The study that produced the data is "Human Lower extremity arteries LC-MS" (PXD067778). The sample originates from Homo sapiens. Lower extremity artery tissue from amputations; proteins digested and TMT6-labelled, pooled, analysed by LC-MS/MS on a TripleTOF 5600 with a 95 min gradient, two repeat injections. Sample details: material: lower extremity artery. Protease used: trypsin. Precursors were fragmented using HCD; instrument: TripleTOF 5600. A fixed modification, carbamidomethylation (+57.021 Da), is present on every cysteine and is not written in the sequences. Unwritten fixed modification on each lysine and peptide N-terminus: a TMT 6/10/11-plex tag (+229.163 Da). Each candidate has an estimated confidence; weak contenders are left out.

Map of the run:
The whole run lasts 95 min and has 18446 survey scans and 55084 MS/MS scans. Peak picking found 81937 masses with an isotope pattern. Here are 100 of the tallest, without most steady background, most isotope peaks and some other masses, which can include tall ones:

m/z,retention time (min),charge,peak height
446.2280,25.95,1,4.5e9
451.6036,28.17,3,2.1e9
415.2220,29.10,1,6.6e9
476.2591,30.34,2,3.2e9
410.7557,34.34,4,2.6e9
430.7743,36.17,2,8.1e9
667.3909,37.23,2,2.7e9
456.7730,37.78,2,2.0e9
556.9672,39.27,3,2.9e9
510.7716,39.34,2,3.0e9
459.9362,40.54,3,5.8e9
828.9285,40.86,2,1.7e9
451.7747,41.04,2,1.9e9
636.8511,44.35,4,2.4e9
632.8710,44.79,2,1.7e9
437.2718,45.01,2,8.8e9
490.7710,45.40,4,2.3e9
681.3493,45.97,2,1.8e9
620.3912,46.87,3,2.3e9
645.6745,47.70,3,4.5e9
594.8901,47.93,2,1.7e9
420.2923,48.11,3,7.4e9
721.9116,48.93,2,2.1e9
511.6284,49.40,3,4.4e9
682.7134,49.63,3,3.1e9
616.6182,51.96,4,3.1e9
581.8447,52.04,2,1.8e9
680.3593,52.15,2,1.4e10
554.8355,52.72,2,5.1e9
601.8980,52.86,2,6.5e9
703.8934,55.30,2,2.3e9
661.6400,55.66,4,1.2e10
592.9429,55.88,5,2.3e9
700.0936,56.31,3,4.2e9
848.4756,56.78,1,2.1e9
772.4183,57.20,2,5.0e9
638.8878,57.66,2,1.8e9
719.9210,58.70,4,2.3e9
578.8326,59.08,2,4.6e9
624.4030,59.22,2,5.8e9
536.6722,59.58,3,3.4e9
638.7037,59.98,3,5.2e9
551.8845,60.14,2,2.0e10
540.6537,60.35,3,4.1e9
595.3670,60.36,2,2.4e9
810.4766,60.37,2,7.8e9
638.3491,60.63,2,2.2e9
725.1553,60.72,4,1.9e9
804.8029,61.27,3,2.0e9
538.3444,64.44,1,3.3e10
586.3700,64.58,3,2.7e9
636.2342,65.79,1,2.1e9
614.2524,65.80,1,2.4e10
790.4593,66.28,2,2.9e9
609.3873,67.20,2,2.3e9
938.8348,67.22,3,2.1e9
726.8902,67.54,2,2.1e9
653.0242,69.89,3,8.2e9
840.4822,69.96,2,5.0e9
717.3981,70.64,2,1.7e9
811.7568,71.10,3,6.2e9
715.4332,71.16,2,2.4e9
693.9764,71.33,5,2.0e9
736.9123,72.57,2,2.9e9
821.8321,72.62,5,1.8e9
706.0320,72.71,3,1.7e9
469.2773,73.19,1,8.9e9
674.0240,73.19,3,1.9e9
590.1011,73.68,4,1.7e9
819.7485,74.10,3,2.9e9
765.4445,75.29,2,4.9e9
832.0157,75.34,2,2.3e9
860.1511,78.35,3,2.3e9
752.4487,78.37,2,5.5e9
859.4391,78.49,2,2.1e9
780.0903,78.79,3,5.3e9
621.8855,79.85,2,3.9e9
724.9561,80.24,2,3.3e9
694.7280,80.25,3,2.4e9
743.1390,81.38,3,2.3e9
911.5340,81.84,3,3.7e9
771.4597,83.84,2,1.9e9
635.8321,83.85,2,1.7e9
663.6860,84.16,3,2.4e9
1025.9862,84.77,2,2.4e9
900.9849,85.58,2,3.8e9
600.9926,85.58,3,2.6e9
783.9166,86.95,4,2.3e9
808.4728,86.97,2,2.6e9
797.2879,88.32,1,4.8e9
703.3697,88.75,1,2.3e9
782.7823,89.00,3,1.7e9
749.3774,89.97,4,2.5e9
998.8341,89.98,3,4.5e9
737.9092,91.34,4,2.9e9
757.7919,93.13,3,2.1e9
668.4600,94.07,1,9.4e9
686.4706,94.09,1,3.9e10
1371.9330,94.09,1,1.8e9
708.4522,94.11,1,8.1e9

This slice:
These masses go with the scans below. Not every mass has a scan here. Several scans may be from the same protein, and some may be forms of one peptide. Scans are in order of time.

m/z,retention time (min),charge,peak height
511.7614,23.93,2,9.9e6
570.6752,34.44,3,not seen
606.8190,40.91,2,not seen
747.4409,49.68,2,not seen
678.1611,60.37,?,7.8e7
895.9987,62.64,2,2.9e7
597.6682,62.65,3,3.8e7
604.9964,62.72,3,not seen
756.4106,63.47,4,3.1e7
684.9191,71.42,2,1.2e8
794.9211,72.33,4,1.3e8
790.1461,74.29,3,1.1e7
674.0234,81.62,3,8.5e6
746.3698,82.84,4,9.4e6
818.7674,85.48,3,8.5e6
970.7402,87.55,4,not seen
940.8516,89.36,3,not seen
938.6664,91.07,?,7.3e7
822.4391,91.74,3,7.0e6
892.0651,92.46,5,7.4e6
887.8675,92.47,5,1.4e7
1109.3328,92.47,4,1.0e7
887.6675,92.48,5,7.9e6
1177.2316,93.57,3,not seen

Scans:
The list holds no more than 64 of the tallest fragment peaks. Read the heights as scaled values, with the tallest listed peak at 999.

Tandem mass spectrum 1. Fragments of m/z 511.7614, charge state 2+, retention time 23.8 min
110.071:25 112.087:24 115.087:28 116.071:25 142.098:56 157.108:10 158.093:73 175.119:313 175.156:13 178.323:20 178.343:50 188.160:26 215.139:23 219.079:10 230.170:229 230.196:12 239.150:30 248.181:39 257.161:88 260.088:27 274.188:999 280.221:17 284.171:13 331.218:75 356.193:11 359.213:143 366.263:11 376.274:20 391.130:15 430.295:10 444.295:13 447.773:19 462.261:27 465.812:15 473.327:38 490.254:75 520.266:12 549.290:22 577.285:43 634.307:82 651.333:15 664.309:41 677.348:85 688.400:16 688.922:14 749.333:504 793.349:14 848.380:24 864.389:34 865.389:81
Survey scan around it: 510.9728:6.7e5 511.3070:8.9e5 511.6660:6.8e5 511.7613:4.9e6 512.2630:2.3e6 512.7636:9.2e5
Peaks accounted for:
| m/z | ion |
|---|---|
| 175.119 | y1 |
| 274.188 | y2 |
| 664.309 | y6 |
| 359.213 | b1 |
| 490.254 | b2 |
| 577.285 | b3 |
| 634.307 | b4 |
| 749.333 | b5 |
| 157.108 | y1-H2O |
| 158.093 | y1-NH3 |
| 257.161 | y2-NH3 |
| 331.218 | a1 |
| 462.261 | a2 |
| 549.290 | a3 |
| 219.079 | int(MS) |
| 260.088 | int(SGD) |
| 391.130 | int(MSGD) |
| 112.087 | immonium R-NH3 |
| 230.170 | whole tag |
Likeliest peptide: EMSGDVR, almost certain
Protein: Annexin A6 (ANXA6, P08133)

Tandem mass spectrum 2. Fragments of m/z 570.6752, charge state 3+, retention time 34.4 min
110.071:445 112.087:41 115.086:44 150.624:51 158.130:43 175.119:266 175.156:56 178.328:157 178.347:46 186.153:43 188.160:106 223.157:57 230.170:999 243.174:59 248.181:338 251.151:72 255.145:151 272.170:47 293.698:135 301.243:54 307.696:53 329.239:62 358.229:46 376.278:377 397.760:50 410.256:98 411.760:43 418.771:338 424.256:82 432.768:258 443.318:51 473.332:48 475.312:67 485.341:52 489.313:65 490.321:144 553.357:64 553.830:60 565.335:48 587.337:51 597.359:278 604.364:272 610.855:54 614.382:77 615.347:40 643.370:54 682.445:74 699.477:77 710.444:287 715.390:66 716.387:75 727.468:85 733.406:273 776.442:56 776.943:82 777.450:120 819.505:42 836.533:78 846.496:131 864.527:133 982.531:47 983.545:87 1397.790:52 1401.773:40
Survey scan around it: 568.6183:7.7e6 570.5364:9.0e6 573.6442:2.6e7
Peaks accounted for:
| m/z | ion |
|---|---|
| 376.278 | y1 |
| 490.321 | y2 |
| 604.364 | y3 |
| 733.406 | y4 |
| 846.496 | y5 |
| 983.545 | y6 |
| 329.239 | b1 |
| 485.341 | b2 |
| 243.174 | b2++ |
| 614.382 | b3 |
| 307.696 | b3++ |
| 727.468 | b4 |
| 864.527 | b5 |
| 432.768 | b5++ |
| 489.313 | b6++ |
| 553.830 | b7++ |
| 610.855 | b8++ |
| 587.337 | y3-NH3 |
| 715.390 | y4-H2O |
| 716.387 | y4-NH3 |
| 597.359 | b3-NH3 |
| 710.444 | b4-NH3 |
| 424.256 | b5-NH3++ |
| 301.243 | a1 |
| 699.477 | a4 |
| 836.533 | a5 |
| 223.157 | int(IH-CO) |
| 251.151 | int(IH) |
| 110.071 | immonium H |
| 112.087 | immonium R-NH3 |
| 230.170 | whole tag |
Likeliest peptide: VREIHLENNK, almost certain
Protein: Asporin (ASPN, Q9BXN1)

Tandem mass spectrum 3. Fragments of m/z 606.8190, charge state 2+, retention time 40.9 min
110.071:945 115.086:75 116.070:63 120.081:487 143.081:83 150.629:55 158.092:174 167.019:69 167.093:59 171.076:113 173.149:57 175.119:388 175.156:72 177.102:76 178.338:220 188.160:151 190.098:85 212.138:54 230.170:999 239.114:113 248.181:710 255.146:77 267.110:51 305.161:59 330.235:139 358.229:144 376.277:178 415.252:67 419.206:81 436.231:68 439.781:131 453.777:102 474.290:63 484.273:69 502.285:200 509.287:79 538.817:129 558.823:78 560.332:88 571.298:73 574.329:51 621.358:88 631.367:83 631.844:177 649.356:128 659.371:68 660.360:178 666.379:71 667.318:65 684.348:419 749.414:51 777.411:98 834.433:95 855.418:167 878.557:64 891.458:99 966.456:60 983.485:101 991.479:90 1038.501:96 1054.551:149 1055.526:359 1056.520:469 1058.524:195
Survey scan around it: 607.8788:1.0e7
Peaks accounted for:
| m/z | ion |
|---|---|
| 175.119 | y1 |
| 436.231 | y4 |
| 855.418 | y8 |
| 358.229 | b1 |
| 415.252 | b2 |
| 502.285 | b3 |
| 649.356 | b4 |
| 777.411 | b5 |
| 834.433 | b6 |
| 891.458 | b7 |
| 158.092 | y1-NH3 |
| 305.161 | y2-NH3 |
| 419.206 | y4-NH3 |
| 484.273 | b3-H2O |
| 330.235 | a1 |
| 474.290 | a3 |
| 621.358 | a4 |
| 749.414 | a5 |
| 120.081 | immonium F |
| 230.170 | whole tag |
Likeliest peptide: QGSFQGGFR, almost certain
Protein: Complement C4-A (C4A, P0C0L4) (or a close relative)

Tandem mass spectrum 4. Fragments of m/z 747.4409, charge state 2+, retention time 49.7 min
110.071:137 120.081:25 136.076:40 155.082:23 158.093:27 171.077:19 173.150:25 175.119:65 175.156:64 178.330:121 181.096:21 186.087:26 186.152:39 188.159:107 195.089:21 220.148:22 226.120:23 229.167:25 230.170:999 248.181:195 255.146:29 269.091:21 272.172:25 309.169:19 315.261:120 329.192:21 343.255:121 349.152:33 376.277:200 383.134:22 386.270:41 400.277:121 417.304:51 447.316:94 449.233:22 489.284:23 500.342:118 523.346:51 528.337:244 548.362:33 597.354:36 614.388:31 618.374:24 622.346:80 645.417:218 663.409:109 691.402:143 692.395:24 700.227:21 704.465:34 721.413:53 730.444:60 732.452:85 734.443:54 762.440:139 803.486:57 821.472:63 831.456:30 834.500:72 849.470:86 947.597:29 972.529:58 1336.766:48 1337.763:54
Peaks accounted for:
| m/z | ion |
|---|---|
| 376.277 | y1 |
| 447.316 | y2 |
| 548.362 | y3 |
| 645.417 | y4 |
| 732.452 | y5 |
| 803.486 | y6 |
| 343.255 | b1 |
| 400.277 | b2 |
| 528.337 | b3 |
| 691.402 | b4 |
| 762.440 | b5 |
| 849.470 | b6 |
| 831.456 | b6-H2O |
| 315.261 | a1 |
| 500.342 | a3 |
| 663.409 | a4 |
| 734.443 | a5 |
| 821.472 | a6 |
| 349.152 | int(GQY) |
| 136.076 | immonium Y |
| 230.170 | whole tag |
Likeliest peptide: LGQYASPTAK, almost certain
Protein: Complement C4-A (C4A, P0C0L4) (or a close relative)

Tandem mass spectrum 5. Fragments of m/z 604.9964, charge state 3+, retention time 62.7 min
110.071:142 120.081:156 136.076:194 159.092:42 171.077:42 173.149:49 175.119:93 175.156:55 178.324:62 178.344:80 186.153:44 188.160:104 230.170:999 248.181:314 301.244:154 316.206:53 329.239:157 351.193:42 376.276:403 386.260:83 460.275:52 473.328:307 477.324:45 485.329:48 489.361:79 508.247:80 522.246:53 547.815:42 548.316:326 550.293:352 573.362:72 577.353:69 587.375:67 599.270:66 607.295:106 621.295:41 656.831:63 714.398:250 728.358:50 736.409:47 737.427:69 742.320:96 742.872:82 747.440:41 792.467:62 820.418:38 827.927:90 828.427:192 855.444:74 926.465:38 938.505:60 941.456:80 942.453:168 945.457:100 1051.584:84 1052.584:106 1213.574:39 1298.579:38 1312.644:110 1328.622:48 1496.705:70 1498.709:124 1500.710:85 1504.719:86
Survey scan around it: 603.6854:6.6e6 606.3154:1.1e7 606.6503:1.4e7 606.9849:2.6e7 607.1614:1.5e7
Peaks accounted for: none
Likeliest peptide: not identified

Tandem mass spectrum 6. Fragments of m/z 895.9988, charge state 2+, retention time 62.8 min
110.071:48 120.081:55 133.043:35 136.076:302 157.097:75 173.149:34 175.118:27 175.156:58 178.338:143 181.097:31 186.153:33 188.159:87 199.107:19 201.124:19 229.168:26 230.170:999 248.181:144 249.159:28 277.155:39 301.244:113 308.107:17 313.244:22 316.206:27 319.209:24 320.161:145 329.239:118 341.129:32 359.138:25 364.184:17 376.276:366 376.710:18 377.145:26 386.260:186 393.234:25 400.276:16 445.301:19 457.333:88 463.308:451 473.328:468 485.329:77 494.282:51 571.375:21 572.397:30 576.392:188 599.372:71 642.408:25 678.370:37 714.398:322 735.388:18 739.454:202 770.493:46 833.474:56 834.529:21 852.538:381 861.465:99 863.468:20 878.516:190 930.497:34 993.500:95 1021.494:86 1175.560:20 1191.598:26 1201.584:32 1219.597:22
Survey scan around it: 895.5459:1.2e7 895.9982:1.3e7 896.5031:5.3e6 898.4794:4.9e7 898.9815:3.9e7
Peaks accounted for:
| m/z | ion |
|---|---|
| 376.276 | y1 |
| 473.328 | y2 |
| 572.397 | y3 |
| 770.493 | y5 |
| 329.239 | b1 |
| 386.260 | b2 |
| 485.329 | b3 |
| 599.372 | b4 |
| 714.398 | b5 |
| 861.465 | b6 |
| 1021.494 | b7 |
| 1219.597 | b9 |
| 1201.584 | b9-H2O |
| 301.244 | a1 |
| 457.333 | a3 |
| 571.375 | a4 |
| 833.474 | a6 |
| 993.500 | a7 |
| 1191.598 | a9 |
| 341.129 | int(CPT-H2O) |
| 359.138 | int(CPT) |
| 377.145 | int(NDF) |
| 120.081 | immonium F |
| 133.043 | immonium C(cam) |
| 230.170 | whole tag |
Likeliest peptide: VGVNDFCPTVPK, almost certain
Protein: Asporin (ASPN, Q9BXN1)

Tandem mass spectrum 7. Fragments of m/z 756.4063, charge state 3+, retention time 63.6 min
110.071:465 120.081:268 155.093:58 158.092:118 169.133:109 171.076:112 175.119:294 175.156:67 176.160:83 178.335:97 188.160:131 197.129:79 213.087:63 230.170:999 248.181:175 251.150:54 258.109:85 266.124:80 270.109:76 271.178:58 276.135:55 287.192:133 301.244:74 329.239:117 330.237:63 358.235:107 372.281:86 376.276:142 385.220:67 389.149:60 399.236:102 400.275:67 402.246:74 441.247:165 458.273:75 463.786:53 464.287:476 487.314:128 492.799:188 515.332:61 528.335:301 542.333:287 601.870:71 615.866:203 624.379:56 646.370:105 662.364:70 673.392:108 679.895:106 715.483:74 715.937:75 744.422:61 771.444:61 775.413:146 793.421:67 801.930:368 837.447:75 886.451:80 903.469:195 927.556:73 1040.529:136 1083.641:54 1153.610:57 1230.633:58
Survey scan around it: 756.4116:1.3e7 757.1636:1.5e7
Peaks accounted for: none
Likeliest peptide: not identified
Some peaks fit a peptide that may have been co-isolated: QKPDGVFQEDAPVIHQEMIGGLR, charge 4, m/z 756.41; its peaks: y1 175.119, y4 402.246, y5 515.332, y6 646.370, b2 715.483, y7 775.413, y8 903.469, y9 1040.529, y10 1153.610

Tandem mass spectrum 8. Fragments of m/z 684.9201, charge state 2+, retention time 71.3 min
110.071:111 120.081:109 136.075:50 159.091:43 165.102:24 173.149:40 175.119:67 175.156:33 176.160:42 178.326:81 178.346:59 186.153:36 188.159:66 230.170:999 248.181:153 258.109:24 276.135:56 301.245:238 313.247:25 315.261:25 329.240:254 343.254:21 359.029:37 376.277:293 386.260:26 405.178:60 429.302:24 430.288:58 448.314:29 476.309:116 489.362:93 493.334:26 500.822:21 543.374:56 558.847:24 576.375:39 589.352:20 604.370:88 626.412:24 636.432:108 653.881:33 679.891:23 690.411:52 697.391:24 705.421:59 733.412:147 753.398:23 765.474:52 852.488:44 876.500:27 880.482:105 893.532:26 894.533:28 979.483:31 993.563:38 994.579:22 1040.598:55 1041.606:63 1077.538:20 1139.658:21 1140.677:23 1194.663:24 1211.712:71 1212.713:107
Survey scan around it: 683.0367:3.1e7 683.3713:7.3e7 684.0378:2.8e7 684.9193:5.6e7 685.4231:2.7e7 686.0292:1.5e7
Peaks accounted for:
| m/z | ion |
|---|---|
| 376.277 | y1 |
| 489.362 | y2 |
| 636.432 | y3 |
| 765.474 | y4 |
| 893.532 | y5 |
| 1040.598 | y6 |
| 329.240 | b1 |
| 476.309 | b2 |
| 604.370 | b3 |
| 733.412 | b4 |
| 880.482 | b5 |
| 993.563 | b6 |
| 876.500 | y5-NH3 |
| 301.245 | a1 |
| 448.314 | a2 |
| 576.375 | a3 |
| 705.421 | a4 |
| 852.488 | a5 |
| 405.178 | int(FQE) |
| 120.081 | immonium F |
| 230.170 | whole tag |
| 894.533 | y5 isotope |
| 1041.606 | y6 isotope |
Likeliest peptide: VFQEFIK, almost certain
Protein: Annexin A6 (ANXA6, P08133)

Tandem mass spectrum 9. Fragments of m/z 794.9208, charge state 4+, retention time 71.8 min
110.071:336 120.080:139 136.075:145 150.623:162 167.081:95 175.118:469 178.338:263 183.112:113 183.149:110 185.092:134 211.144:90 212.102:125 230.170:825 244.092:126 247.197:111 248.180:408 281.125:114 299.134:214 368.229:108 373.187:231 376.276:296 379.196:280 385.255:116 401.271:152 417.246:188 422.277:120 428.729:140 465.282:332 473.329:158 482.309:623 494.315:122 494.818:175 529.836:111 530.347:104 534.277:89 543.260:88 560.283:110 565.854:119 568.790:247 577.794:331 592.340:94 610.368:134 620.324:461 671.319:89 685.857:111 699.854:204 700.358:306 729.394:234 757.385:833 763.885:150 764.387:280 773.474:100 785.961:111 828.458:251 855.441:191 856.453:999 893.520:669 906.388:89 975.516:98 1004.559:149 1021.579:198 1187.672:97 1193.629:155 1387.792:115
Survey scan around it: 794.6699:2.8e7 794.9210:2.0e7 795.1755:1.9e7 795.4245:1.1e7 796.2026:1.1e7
Peaks accounted for: none
Likeliest peptide: no reliable match
Some peaks fit a peptide that may have been co-isolated: FGGEHVPNSPFQVTALAGDQPSVQPPLR, charge 4, m/z 794.42; its peaks: y1 175.118, y3 385.255, y4 482.309, y5 610.368, b4 620.324, b5 757.385, b6 856.453, y8 893.520, y9 1021.579, y11 1193.629

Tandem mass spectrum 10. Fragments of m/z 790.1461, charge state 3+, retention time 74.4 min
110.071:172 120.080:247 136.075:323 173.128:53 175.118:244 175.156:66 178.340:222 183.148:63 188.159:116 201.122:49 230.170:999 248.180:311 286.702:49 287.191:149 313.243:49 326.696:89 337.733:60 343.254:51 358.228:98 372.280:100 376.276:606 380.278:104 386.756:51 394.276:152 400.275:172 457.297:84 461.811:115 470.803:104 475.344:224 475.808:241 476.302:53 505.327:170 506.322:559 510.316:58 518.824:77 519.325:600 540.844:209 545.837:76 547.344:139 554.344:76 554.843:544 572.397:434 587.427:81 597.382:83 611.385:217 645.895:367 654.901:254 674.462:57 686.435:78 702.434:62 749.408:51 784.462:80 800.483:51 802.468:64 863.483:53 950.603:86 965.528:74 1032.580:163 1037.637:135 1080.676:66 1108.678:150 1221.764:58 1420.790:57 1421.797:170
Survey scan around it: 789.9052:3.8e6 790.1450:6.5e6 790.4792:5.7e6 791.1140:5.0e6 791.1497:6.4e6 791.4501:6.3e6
Peaks accounted for:
| m/z | ion |
|---|---|
| 376.276 | y1 |
| 475.344 | y2 |
| 572.397 | y3 |
| 286.702 | y3++ |
| 686.435 | y4 |
| 800.483 | y5 |
| 587.427 | b1 |
| 674.462 | b2 |
| 337.733 | b2++ |
| 394.276 | b3++ |
| 950.603 | b4 |
| 475.808 | b4++ |
| 1037.637 | b5 |
| 519.325 | b5++ |
| 1108.678 | b6 |
| 554.843 | b6++ |
| 1221.764 | b7 |
| 611.385 | b7++ |
| 654.901 | b8++ |
| 510.316 | b5-H2O++ |
| 545.837 | b6-H2O++ |
| 645.895 | b8-H2O++ |
| 702.434 | b9-H2O++ |
| 1080.676 | a6 |
| 784.462 | precursor-NH3+++ |
| 173.128 | int(SL-CO) |
| 201.122 | int(SL) |
| 120.080 | immonium F |
| 136.075 | immonium Y |
| 230.170 | whole tag |
Likeliest peptide: KSLYSAISLFNNPVK, almost certain
Protein: Asporin (ASPN, Q9BXN1)

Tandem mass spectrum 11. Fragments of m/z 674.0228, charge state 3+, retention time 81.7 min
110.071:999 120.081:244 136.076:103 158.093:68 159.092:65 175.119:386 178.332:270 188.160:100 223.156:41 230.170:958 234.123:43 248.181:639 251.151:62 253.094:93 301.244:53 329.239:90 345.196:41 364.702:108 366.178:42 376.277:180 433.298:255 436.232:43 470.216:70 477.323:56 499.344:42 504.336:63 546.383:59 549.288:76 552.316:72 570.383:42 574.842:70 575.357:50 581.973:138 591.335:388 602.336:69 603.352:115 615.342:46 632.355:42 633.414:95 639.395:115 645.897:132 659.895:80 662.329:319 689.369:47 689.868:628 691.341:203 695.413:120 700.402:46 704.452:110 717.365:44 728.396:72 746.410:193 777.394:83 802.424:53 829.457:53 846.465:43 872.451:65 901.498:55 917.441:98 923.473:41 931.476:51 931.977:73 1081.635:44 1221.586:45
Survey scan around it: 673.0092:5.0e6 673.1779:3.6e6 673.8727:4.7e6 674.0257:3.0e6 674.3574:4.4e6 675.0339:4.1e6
Peaks accounted for:
| m/z | ion |
|---|---|
| 175.119 | y1 |
| 639.395 | y5 |
| 1081.635 | y9 |
| 802.424 | b6 |
| 923.473 | b15++ |
| 158.093 | y1-NH3 |
| 110.071 | immonium H |
| 230.170 | whole tag |
Likeliest peptide: GLGTDEDTIIDIITHR, carrying a sodium ion in place of a proton (+21.982 Da) at an undetermined site, less likely
Protein: Annexin A6 (ANXA6, P08133), if the peptide is right

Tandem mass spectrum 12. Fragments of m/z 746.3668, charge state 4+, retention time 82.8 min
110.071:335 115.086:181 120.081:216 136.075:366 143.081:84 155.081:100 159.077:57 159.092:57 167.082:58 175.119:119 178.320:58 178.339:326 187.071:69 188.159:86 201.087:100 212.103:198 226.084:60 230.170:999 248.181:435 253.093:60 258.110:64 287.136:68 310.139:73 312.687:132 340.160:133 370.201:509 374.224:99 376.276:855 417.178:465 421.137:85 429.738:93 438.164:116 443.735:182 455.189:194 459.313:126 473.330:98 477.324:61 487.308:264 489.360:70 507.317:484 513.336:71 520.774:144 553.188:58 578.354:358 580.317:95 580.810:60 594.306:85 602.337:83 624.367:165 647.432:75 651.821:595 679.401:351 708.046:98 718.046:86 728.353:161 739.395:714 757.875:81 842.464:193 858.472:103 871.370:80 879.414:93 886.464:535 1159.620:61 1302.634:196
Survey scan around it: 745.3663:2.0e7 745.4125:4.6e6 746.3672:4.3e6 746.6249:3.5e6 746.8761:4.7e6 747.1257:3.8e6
Peaks accounted for:
| m/z | ion |
|---|---|
| 376.276 | y1 |
| 507.317 | y2 |
| 578.354 | y3 |
| 679.401 | y4 |
| 842.464 | y5 |
| 374.224 | b2 |
| 487.308 | b3 |
| 624.367 | b4 |
| 312.687 | b4++ |
| 739.395 | b5 |
| 370.201 | b5++ |
| 886.464 | b6 |
| 443.735 | b6++ |
| 520.774 | b8++ |
| 594.306 | b9++ |
| 1302.634 | b10 |
| 651.821 | b10++ |
| 459.313 | a3 |
| 858.472 | a6 |
| 155.081 | int(PG) |
| 159.077 | int(DA-CO) |
| 187.071 | int(DA) |
| 201.087 | int(AE) |
| 212.103 | int(PN) |
| 253.093 | int(HD) |
| 340.160 | int(PNQ) |
| 417.178 | int(DFPG) |
| 455.189 | int(DPNQ) |
| 110.071 | immonium H |
| 120.081 | immonium F |
| 136.075 | immonium Y |
| 230.170 | whole tag |
Likeliest peptide: GSIHDFPGFDPNQDAEALYTAMK, highly likely
Protein: Annexin A6 (ANXA6, P08133)

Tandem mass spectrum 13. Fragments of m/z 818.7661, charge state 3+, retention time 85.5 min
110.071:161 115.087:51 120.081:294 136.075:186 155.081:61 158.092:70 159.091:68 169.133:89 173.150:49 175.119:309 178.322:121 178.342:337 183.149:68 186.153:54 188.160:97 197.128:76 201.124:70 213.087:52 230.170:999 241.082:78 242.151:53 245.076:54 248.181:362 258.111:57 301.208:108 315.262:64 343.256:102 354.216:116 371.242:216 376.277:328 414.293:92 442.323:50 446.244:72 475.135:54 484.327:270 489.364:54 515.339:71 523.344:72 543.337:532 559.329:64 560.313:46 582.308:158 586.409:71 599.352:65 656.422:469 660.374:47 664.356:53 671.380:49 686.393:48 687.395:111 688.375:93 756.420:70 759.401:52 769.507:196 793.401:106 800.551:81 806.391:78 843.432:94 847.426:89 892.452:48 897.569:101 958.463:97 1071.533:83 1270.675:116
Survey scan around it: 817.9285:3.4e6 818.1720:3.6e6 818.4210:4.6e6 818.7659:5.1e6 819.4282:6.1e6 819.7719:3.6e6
Peaks accounted for:
| m/z | ion |
|---|---|
| 175.119 | y1 |
| 371.242 | y3 |
| 484.327 | y4 |
| 599.352 | y5 |
| 843.432 | y7 |
| 958.463 | y8 |
| 1071.533 | y9 |
| 301.208 | b1 |
| 414.293 | b2 |
| 543.337 | b3 |
| 656.422 | b4 |
| 769.507 | b5 |
| 897.569 | b6 |
| 1270.675 | b9 |
| 158.092 | y1-NH3 |
| 354.216 | y3-NH3 |
| 515.339 | a3 |
| 475.135 | int(DEDD) |
| 230.170 | whole tag |
Likeliest peptide: ALEILQEEDLIDEDDIPVR, almost certain
Protein: Complement C4-A (C4A, P0C0L4) (or a close relative)

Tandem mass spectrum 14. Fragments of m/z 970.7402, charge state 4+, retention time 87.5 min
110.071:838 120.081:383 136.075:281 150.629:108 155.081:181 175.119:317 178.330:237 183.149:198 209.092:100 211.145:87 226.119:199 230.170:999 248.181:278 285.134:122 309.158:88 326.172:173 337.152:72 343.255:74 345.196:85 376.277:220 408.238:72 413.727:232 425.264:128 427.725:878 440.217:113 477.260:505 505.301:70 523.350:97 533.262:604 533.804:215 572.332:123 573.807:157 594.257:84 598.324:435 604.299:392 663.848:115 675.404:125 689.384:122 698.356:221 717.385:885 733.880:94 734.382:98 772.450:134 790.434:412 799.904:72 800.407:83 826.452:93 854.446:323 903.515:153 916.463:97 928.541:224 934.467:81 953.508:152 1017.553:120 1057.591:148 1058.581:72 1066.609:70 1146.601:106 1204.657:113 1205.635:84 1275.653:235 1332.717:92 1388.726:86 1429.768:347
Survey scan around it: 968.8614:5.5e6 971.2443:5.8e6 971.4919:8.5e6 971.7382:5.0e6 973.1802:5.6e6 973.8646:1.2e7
Peaks accounted for:
| m/z | ion |
|---|---|
| 175.119 | y1 |
| 425.264 | y3 |
| 572.332 | y4 |
| 772.450 | y6 |
| 928.541 | y8 |
| 1057.591 | y9 |
| 1204.657 | y10 |
| 1332.717 | y12 |
| 1429.768 | y13 |
| 533.262 | b3 |
| 604.299 | b4 |
| 717.385 | b5 |
| 854.446 | b6 |
| 427.725 | b6++ |
| 953.508 | b7 |
| 477.260 | b7++ |
| 1066.609 | b8 |
| 533.804 | b8++ |
| 598.324 | b9++ |
| 663.848 | b10++ |
| 799.904 | b13++ |
| 408.238 | y3-NH3 |
| 698.356 | b11-H2O++ |
| 733.880 | b12-H2O++ |
| 826.452 | a6 |
| 155.081 | int(PG) |
| 183.149 | int(PL-CO) |
| 211.145 | int(PL) |
| 226.119 | int(PGA) |
| 285.134 | int(FH) |
| 326.172 | int(PLD) |
| 440.217 | int(NPLD) |
| 110.071 | immonium H |
| 120.081 | immonium F |
| 230.170 | whole tag |
| 734.382 | b12-H2O++ isotope |
| 800.407 | b13++ isotope |
Likeliest peptide: GMN[+0.9840]ALHVLEMSANPLDNNGIEPGAFEGVTVFHIR, highly likely
Protein: Asporin (ASPN, Q9BXN1)

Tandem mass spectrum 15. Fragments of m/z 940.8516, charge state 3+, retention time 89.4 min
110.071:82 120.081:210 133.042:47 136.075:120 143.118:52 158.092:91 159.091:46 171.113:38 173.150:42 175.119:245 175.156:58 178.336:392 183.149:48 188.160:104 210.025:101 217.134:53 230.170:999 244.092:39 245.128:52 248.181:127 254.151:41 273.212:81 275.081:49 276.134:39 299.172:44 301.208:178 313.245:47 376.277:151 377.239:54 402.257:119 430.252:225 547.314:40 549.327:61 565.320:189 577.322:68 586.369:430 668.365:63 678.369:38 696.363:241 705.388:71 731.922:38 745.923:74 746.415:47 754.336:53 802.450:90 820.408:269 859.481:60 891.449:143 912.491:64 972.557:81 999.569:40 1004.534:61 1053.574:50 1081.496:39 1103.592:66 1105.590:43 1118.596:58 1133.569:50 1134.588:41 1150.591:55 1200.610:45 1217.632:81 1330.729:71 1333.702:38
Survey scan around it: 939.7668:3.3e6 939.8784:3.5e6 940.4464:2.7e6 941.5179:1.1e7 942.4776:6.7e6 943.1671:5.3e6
Peaks accounted for:
| m/z | ion |
|---|---|
| 175.119 | y1 |
| 586.369 | y5 |
| 802.450 | y7 |
| 972.557 | y9 |
| 1103.592 | y10 |
| 1217.632 | y11 |
| 1330.729 | y12 |
| 301.208 | b1 |
| 430.252 | b2 |
| 577.322 | b3 |
| 705.388 | b4 |
| 820.408 | b5 |
| 891.449 | b6 |
| 1004.534 | b7 |
| 1133.569 | b8 |
| 745.923 | b9++ |
| 859.481 | b11++ |
| 158.092 | y1-NH3 |
| 1200.610 | y11-NH3 |
| 273.212 | a1 |
| 402.257 | a2 |
| 549.327 | a3 |
| 143.118 | int(GI-CO) |
| 171.113 | int(GI) |
| 244.092 | int(QD) |
| 276.134 | int(FQ) |
| 299.172 | int(LQG) |
| 120.081 | immonium F |
| 230.170 | whole tag |
Likeliest peptide: AEFQDALEKLNMGITDLQGLR, almost certain
Protein: Complement C4-A (C4A, P0C0L4) (or a close relative)

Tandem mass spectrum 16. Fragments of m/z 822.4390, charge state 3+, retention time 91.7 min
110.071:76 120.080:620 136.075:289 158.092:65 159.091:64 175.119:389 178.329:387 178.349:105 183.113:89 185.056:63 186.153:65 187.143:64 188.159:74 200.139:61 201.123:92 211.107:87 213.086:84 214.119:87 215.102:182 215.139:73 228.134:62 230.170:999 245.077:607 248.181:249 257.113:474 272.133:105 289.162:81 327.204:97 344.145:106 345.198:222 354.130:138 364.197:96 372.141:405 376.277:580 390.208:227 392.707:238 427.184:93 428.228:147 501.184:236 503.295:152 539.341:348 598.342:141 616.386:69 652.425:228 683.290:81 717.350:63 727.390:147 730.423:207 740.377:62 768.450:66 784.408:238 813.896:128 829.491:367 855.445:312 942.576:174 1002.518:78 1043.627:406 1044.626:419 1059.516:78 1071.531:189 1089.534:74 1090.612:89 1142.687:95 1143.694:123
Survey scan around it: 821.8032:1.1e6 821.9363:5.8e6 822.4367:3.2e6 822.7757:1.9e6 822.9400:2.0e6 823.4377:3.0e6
Peaks accounted for:
| m/z | ion |
|---|---|
| 376.277 | y1 |
| 539.341 | y2 |
| 652.425 | y3 |
| 345.198 | b1 |
| 598.342 | b4 |
| 727.390 | b5 |
| 784.408 | b6 |
| 855.445 | b7 |
| 1002.518 | b8 |
| 1071.531 | b9-H2O |
| 120.080 | immonium F |
| 136.075 | immonium Y |
| 230.170 | whole tag |
Likeliest peptide: N[+0.9840]GPVEGAFSVYSDFLLYK, almost certain
Protein: Cathepsin B (CTSB, P07858)

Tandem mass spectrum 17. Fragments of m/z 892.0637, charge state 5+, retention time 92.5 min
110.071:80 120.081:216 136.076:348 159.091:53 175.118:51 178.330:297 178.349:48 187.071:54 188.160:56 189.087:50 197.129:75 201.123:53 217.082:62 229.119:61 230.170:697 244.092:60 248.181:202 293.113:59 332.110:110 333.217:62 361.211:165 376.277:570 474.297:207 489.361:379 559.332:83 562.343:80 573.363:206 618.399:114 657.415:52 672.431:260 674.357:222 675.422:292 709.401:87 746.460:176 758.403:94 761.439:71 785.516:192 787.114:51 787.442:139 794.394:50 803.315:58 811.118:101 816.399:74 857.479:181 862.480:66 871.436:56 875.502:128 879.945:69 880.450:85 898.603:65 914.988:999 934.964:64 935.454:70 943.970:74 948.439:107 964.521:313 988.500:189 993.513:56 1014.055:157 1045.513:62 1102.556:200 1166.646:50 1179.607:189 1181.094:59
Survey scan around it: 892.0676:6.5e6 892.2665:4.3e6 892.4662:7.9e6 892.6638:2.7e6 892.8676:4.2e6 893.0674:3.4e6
Peaks accounted for:
| m/z | ion |
|---|---|
| 376.277 | y1 |
| 489.361 | y2 |
| 618.399 | y3 |
| 675.422 | y4 |
| 746.460 | y5 |
| 875.502 | y6 |
| 758.403 | y11++ |
| 879.945 | y13++ |
| 943.970 | y14++ |
| 993.513 | y15++ |
| 361.211 | b1 |
| 474.297 | b2 |
| 573.363 | b3 |
| 672.431 | b4 |
| 785.516 | b5 |
| 898.603 | b6 |
| 857.479 | b13++ |
| 914.988 | b14++ |
| 964.521 | b15++ |
| 1014.055 | b16++ |
| 1179.607 | b19++ |
| 657.415 | y4-H2O |
| 871.436 | y13-NH3++ |
| 934.964 | y14-H2O++ |
| 935.454 | y14-NH3++ |
| 333.217 | a1 |
| 187.071 | int(GE) |
| 189.087 | int(SE-CO) |
| 201.123 | int(DL-CO) |
| 217.082 | int(SE) |
| 229.119 | int(DL) |
| 244.092 | int(QD) |
| 293.113 | int(YE) |
| 332.110 | int(SED) |
| 136.076 | immonium Y |
| 230.170 | whole tag |
| 880.450 | y13++ isotope |
Likeliest peptide: MLVVLLQGTREEDDVVSEDLVQQDVQDLYEAGELK plus a sodium ion in place of a proton (+21.982 Da), site not determined, highly likely
Protein: Annexin A6 (ANXA6, P08133)

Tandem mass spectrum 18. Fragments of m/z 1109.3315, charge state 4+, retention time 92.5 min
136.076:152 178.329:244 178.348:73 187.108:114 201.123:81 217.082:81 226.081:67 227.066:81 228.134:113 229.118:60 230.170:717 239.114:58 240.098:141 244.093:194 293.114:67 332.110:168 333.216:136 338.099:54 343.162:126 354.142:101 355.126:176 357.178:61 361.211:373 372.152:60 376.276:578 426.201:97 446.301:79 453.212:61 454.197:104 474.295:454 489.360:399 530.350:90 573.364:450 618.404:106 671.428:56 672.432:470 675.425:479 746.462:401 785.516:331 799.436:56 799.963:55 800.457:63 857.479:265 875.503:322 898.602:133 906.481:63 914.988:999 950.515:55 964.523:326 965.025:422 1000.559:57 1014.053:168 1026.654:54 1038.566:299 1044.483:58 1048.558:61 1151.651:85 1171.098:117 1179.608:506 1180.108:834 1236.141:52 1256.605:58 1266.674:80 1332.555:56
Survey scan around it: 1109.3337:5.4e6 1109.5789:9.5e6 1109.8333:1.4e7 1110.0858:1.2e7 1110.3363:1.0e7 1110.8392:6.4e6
Against scan 17, this peptide measures about 21.99 Da lighter. Shared peaks include that scan's b16++, b19++, y1, y2, y3, y4, y5 and y6.
Peaks accounted for:
| m/z | ion |
|---|---|
| 376.276 | y1 |
| 489.360 | y2 |
| 618.404 | y3 |
| 675.425 | y4 |
| 746.462 | y5 |
| 875.503 | y6 |
| 1038.566 | y7 |
| 1151.651 | y8 |
| 1266.674 | y9 |
| 361.211 | b1 |
| 474.295 | b2 |
| 573.364 | b3 |
| 672.432 | b4 |
| 785.516 | b5 |
| 898.602 | b6 |
| 1026.654 | b7 |
| 799.963 | b12++ |
| 857.479 | b13++ |
| 914.988 | b14++ |
| 964.523 | b15++ |
| 1014.053 | b16++ |
| 1179.608 | b19++ |
| 1236.141 | b20++ |
| 906.481 | b14-NH3++ |
| 1171.098 | b19-NH3++ |
| 333.216 | a1 |
| 446.301 | a2 |
| 187.108 | int(VS) |
| 201.123 | int(DL-CO) |
| 217.082 | int(SE) |
| 228.134 | int(VQ) |
| 229.118 | int(DL) |
| 244.093 | int(QD) |
| 293.114 | int(YE) |
| 332.110 | int(SED) |
| 343.162 | int(QDV) |
| 357.178 | int(QDL) |
| 372.152 | int(QQD) |
| 136.076 | immonium Y |
| 230.170 | whole tag |
| 800.457 | b12++ isotope |
| 965.025 | b15++ isotope |
| 1180.108 | b19++ isotope |
Likeliest peptide: MLVVLLQGTREEDDVVSEDLVQQDVQDLYEAGELK, almost certain
Protein: Annexin A6 (ANXA6, P08133)

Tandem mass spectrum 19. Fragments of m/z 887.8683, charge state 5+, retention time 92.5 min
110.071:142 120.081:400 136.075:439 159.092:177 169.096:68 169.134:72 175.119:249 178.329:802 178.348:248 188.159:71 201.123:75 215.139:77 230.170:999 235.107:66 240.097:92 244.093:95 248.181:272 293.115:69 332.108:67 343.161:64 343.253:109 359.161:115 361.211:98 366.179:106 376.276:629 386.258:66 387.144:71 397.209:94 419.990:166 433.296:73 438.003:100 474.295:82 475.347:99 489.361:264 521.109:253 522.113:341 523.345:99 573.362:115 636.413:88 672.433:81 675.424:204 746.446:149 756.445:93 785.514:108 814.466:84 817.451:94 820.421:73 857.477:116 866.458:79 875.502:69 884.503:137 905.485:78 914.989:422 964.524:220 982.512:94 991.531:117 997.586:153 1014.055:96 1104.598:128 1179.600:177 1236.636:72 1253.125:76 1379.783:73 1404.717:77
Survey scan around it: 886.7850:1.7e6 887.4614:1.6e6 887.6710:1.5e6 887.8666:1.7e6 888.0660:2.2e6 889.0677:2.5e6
Peaks accounted for:
| m/z | ion |
|---|---|
| 376.276 | y1 |
| 489.361 | y2 |
| 675.424 | y4 |
| 875.502 | y6 |
| 982.512 | y15++ |
| 361.211 | b1 |
| 474.295 | b2 |
| 573.362 | b3 |
| 672.433 | b4 |
| 785.514 | b5 |
| 857.477 | b13++ |
| 914.989 | b14++ |
| 964.524 | b15++ |
| 1014.055 | b16++ |
| 1179.600 | b19++ |
| 332.108 | int(SED) |
| 343.161 | int(QDV) |
| 136.075 | immonium Y |
| 230.170 | whole tag |
Likeliest peptide: MLVVLLQGTREEDDVVSEDLVQQDVQDLYEAGELK with an M+1 precursor, highly likely
Protein: Annexin A6 (ANXA6, P08133)

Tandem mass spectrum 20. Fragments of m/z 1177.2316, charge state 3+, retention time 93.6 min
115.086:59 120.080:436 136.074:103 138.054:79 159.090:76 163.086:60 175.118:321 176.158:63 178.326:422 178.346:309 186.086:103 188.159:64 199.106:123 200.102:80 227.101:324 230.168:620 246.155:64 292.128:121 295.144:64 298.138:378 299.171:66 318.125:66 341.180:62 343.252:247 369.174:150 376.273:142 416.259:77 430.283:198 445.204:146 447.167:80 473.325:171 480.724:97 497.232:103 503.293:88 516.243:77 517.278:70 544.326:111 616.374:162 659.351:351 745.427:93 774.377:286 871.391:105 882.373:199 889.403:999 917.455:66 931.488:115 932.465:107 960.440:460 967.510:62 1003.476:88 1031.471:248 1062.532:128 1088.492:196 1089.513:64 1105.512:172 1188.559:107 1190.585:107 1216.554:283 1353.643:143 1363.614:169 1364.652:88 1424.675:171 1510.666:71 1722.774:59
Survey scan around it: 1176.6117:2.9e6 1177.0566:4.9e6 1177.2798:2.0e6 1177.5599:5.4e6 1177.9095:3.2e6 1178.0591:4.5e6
Peaks accounted for:
| m/z | ion |
|---|---|
| 175.118 | y1 |
| 246.155 | y2 |
| 416.259 | y4 |
| 503.293 | y5 |
| 616.374 | y6 |
| 931.488 | y8 |
| 1062.532 | y9 |
| 1190.585 | y10 |
| 1353.643 | y11 |
| 1424.675 | y12 |
| 343.252 | b1 |
| 430.283 | b2 |
| 544.326 | b4 |
| 659.351 | b5 |
| 774.377 | b6 |
| 889.403 | b7 |
| 960.440 | b8 |
| 1031.471 | b9 |
| 1088.492 | b10 |
| 1216.554 | b11 |
| 1363.614 | b12 |
| 871.391 | b7-H2O |
| 1003.476 | a9 |
| 1188.559 | a11 |
| 186.086 | int(GQ) |
| 199.106 | int(PE-CO) |
| 200.102 | int(AQ) |
| 227.101 | int(PE) |
| 292.128 | int(YQ) |
| 295.144 | int(FF) |
| 298.138 | int(PEA) |
| 299.171 | int(AQV) |
| 318.125 | int(MW) |
| 369.174 | int(PEAA) |
| 445.204 | int(FPEA) |
| 447.167 | int(MWE) |
| 497.232 | int(PEAAQ) |
| 516.243 | int(WELS) |
| 120.080 | immonium F |
| 136.074 | immonium Y |
| 159.090 | immonium W |
| 230.168 | whole tag |
Likeliest peptide: LSGGDDDAAGQFFPEAAQVAYQMWELSAVAR, almost certain
Protein: Annexin A6 (ANXA6, P08133)

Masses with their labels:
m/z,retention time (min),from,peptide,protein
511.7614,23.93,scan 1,EMSGDVR,ANXA6
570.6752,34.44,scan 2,VREIHLENNK,ASPN
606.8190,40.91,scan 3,QGSFQGGFR,C4A (or a close relative)
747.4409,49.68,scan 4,LGQYASPTAK,C4A (or a close relative)
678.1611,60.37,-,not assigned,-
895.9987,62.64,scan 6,VGVNDFCPTVPK,ASPN
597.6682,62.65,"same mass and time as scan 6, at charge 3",VGVNDFCPTVPK,ASPN
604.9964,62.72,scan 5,not assigned,-
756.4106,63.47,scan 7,not assigned,-
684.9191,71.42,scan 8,VFQEFIK,ANXA6
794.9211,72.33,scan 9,not assigned,-
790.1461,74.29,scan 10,KSLYSAISLFNNPVK,ASPN
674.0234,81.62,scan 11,GLGTDEDTIIDIITHR + a sodium ion in place of a proton (+21.982 Da) (site open) (only a guess),"ANXA6, if the peptide is right"
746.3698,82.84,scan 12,GSIHDFPGFDPNQDAEALYTAMK,ANXA6
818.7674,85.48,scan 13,ALEILQEEDLIDEDDIPVR,C4A (or a close relative)
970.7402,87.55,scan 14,GMN[+0.9840]ALHVLEMSANPLDNNGIEPGAFEGVTVFHIR,ASPN
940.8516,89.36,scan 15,AEFQDALEKLNMGITDLQGLR,C4A (or a close relative)
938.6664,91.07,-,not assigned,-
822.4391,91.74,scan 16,N[+0.9840]GPVEGAFSVYSDFLLYK,CTSB
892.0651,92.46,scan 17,MLVVLLQGTREEDDVVSEDLVQQDVQDLYEAGELK with a sodium ion in place of a proton (+21.982 Da); the site is not settled,ANXA6
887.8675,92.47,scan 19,MLVVLLQGTREEDDVVSEDLVQQDVQDLYEAGELK with an M+1 precursor,ANXA6
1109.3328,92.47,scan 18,MLVVLLQGTREEDDVVSEDLVQQDVQDLYEAGELK,ANXA6
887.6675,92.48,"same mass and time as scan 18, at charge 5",MLVVLLQGTREEDDVVSEDLVQQDVQDLYEAGELK,ANXA6
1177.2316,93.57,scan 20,LSGGDDDAAGQFFPEAAQVAYQMWELSAVAR,ANXA6

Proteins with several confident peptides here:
- Scans 1, 8, 12, 17, 18, 19 and 20: 5 peptides of Annexin A6 (ANXA6, P08133). These scans cover residues 12-34, 157-191, 320-350, 562-568 and 581-587 of its 673 residues. Scan 11 may belong here too.
- Scans 2, 6, 10 and 14: 4 peptides of Asporin (ASPN, Q9BXN1). These scans cover residues 193-226, 291-300, 327-338 and 341-355 of its 380 residues.
- Scans 3, 4, 13 and 15: 4 peptides of Complement C4-A (C4A, P0C0L4). These scans cover residues 317-337, 691-700, 757-775 and 1292-1300 of its 1744 residues. Each could also come from a close relative.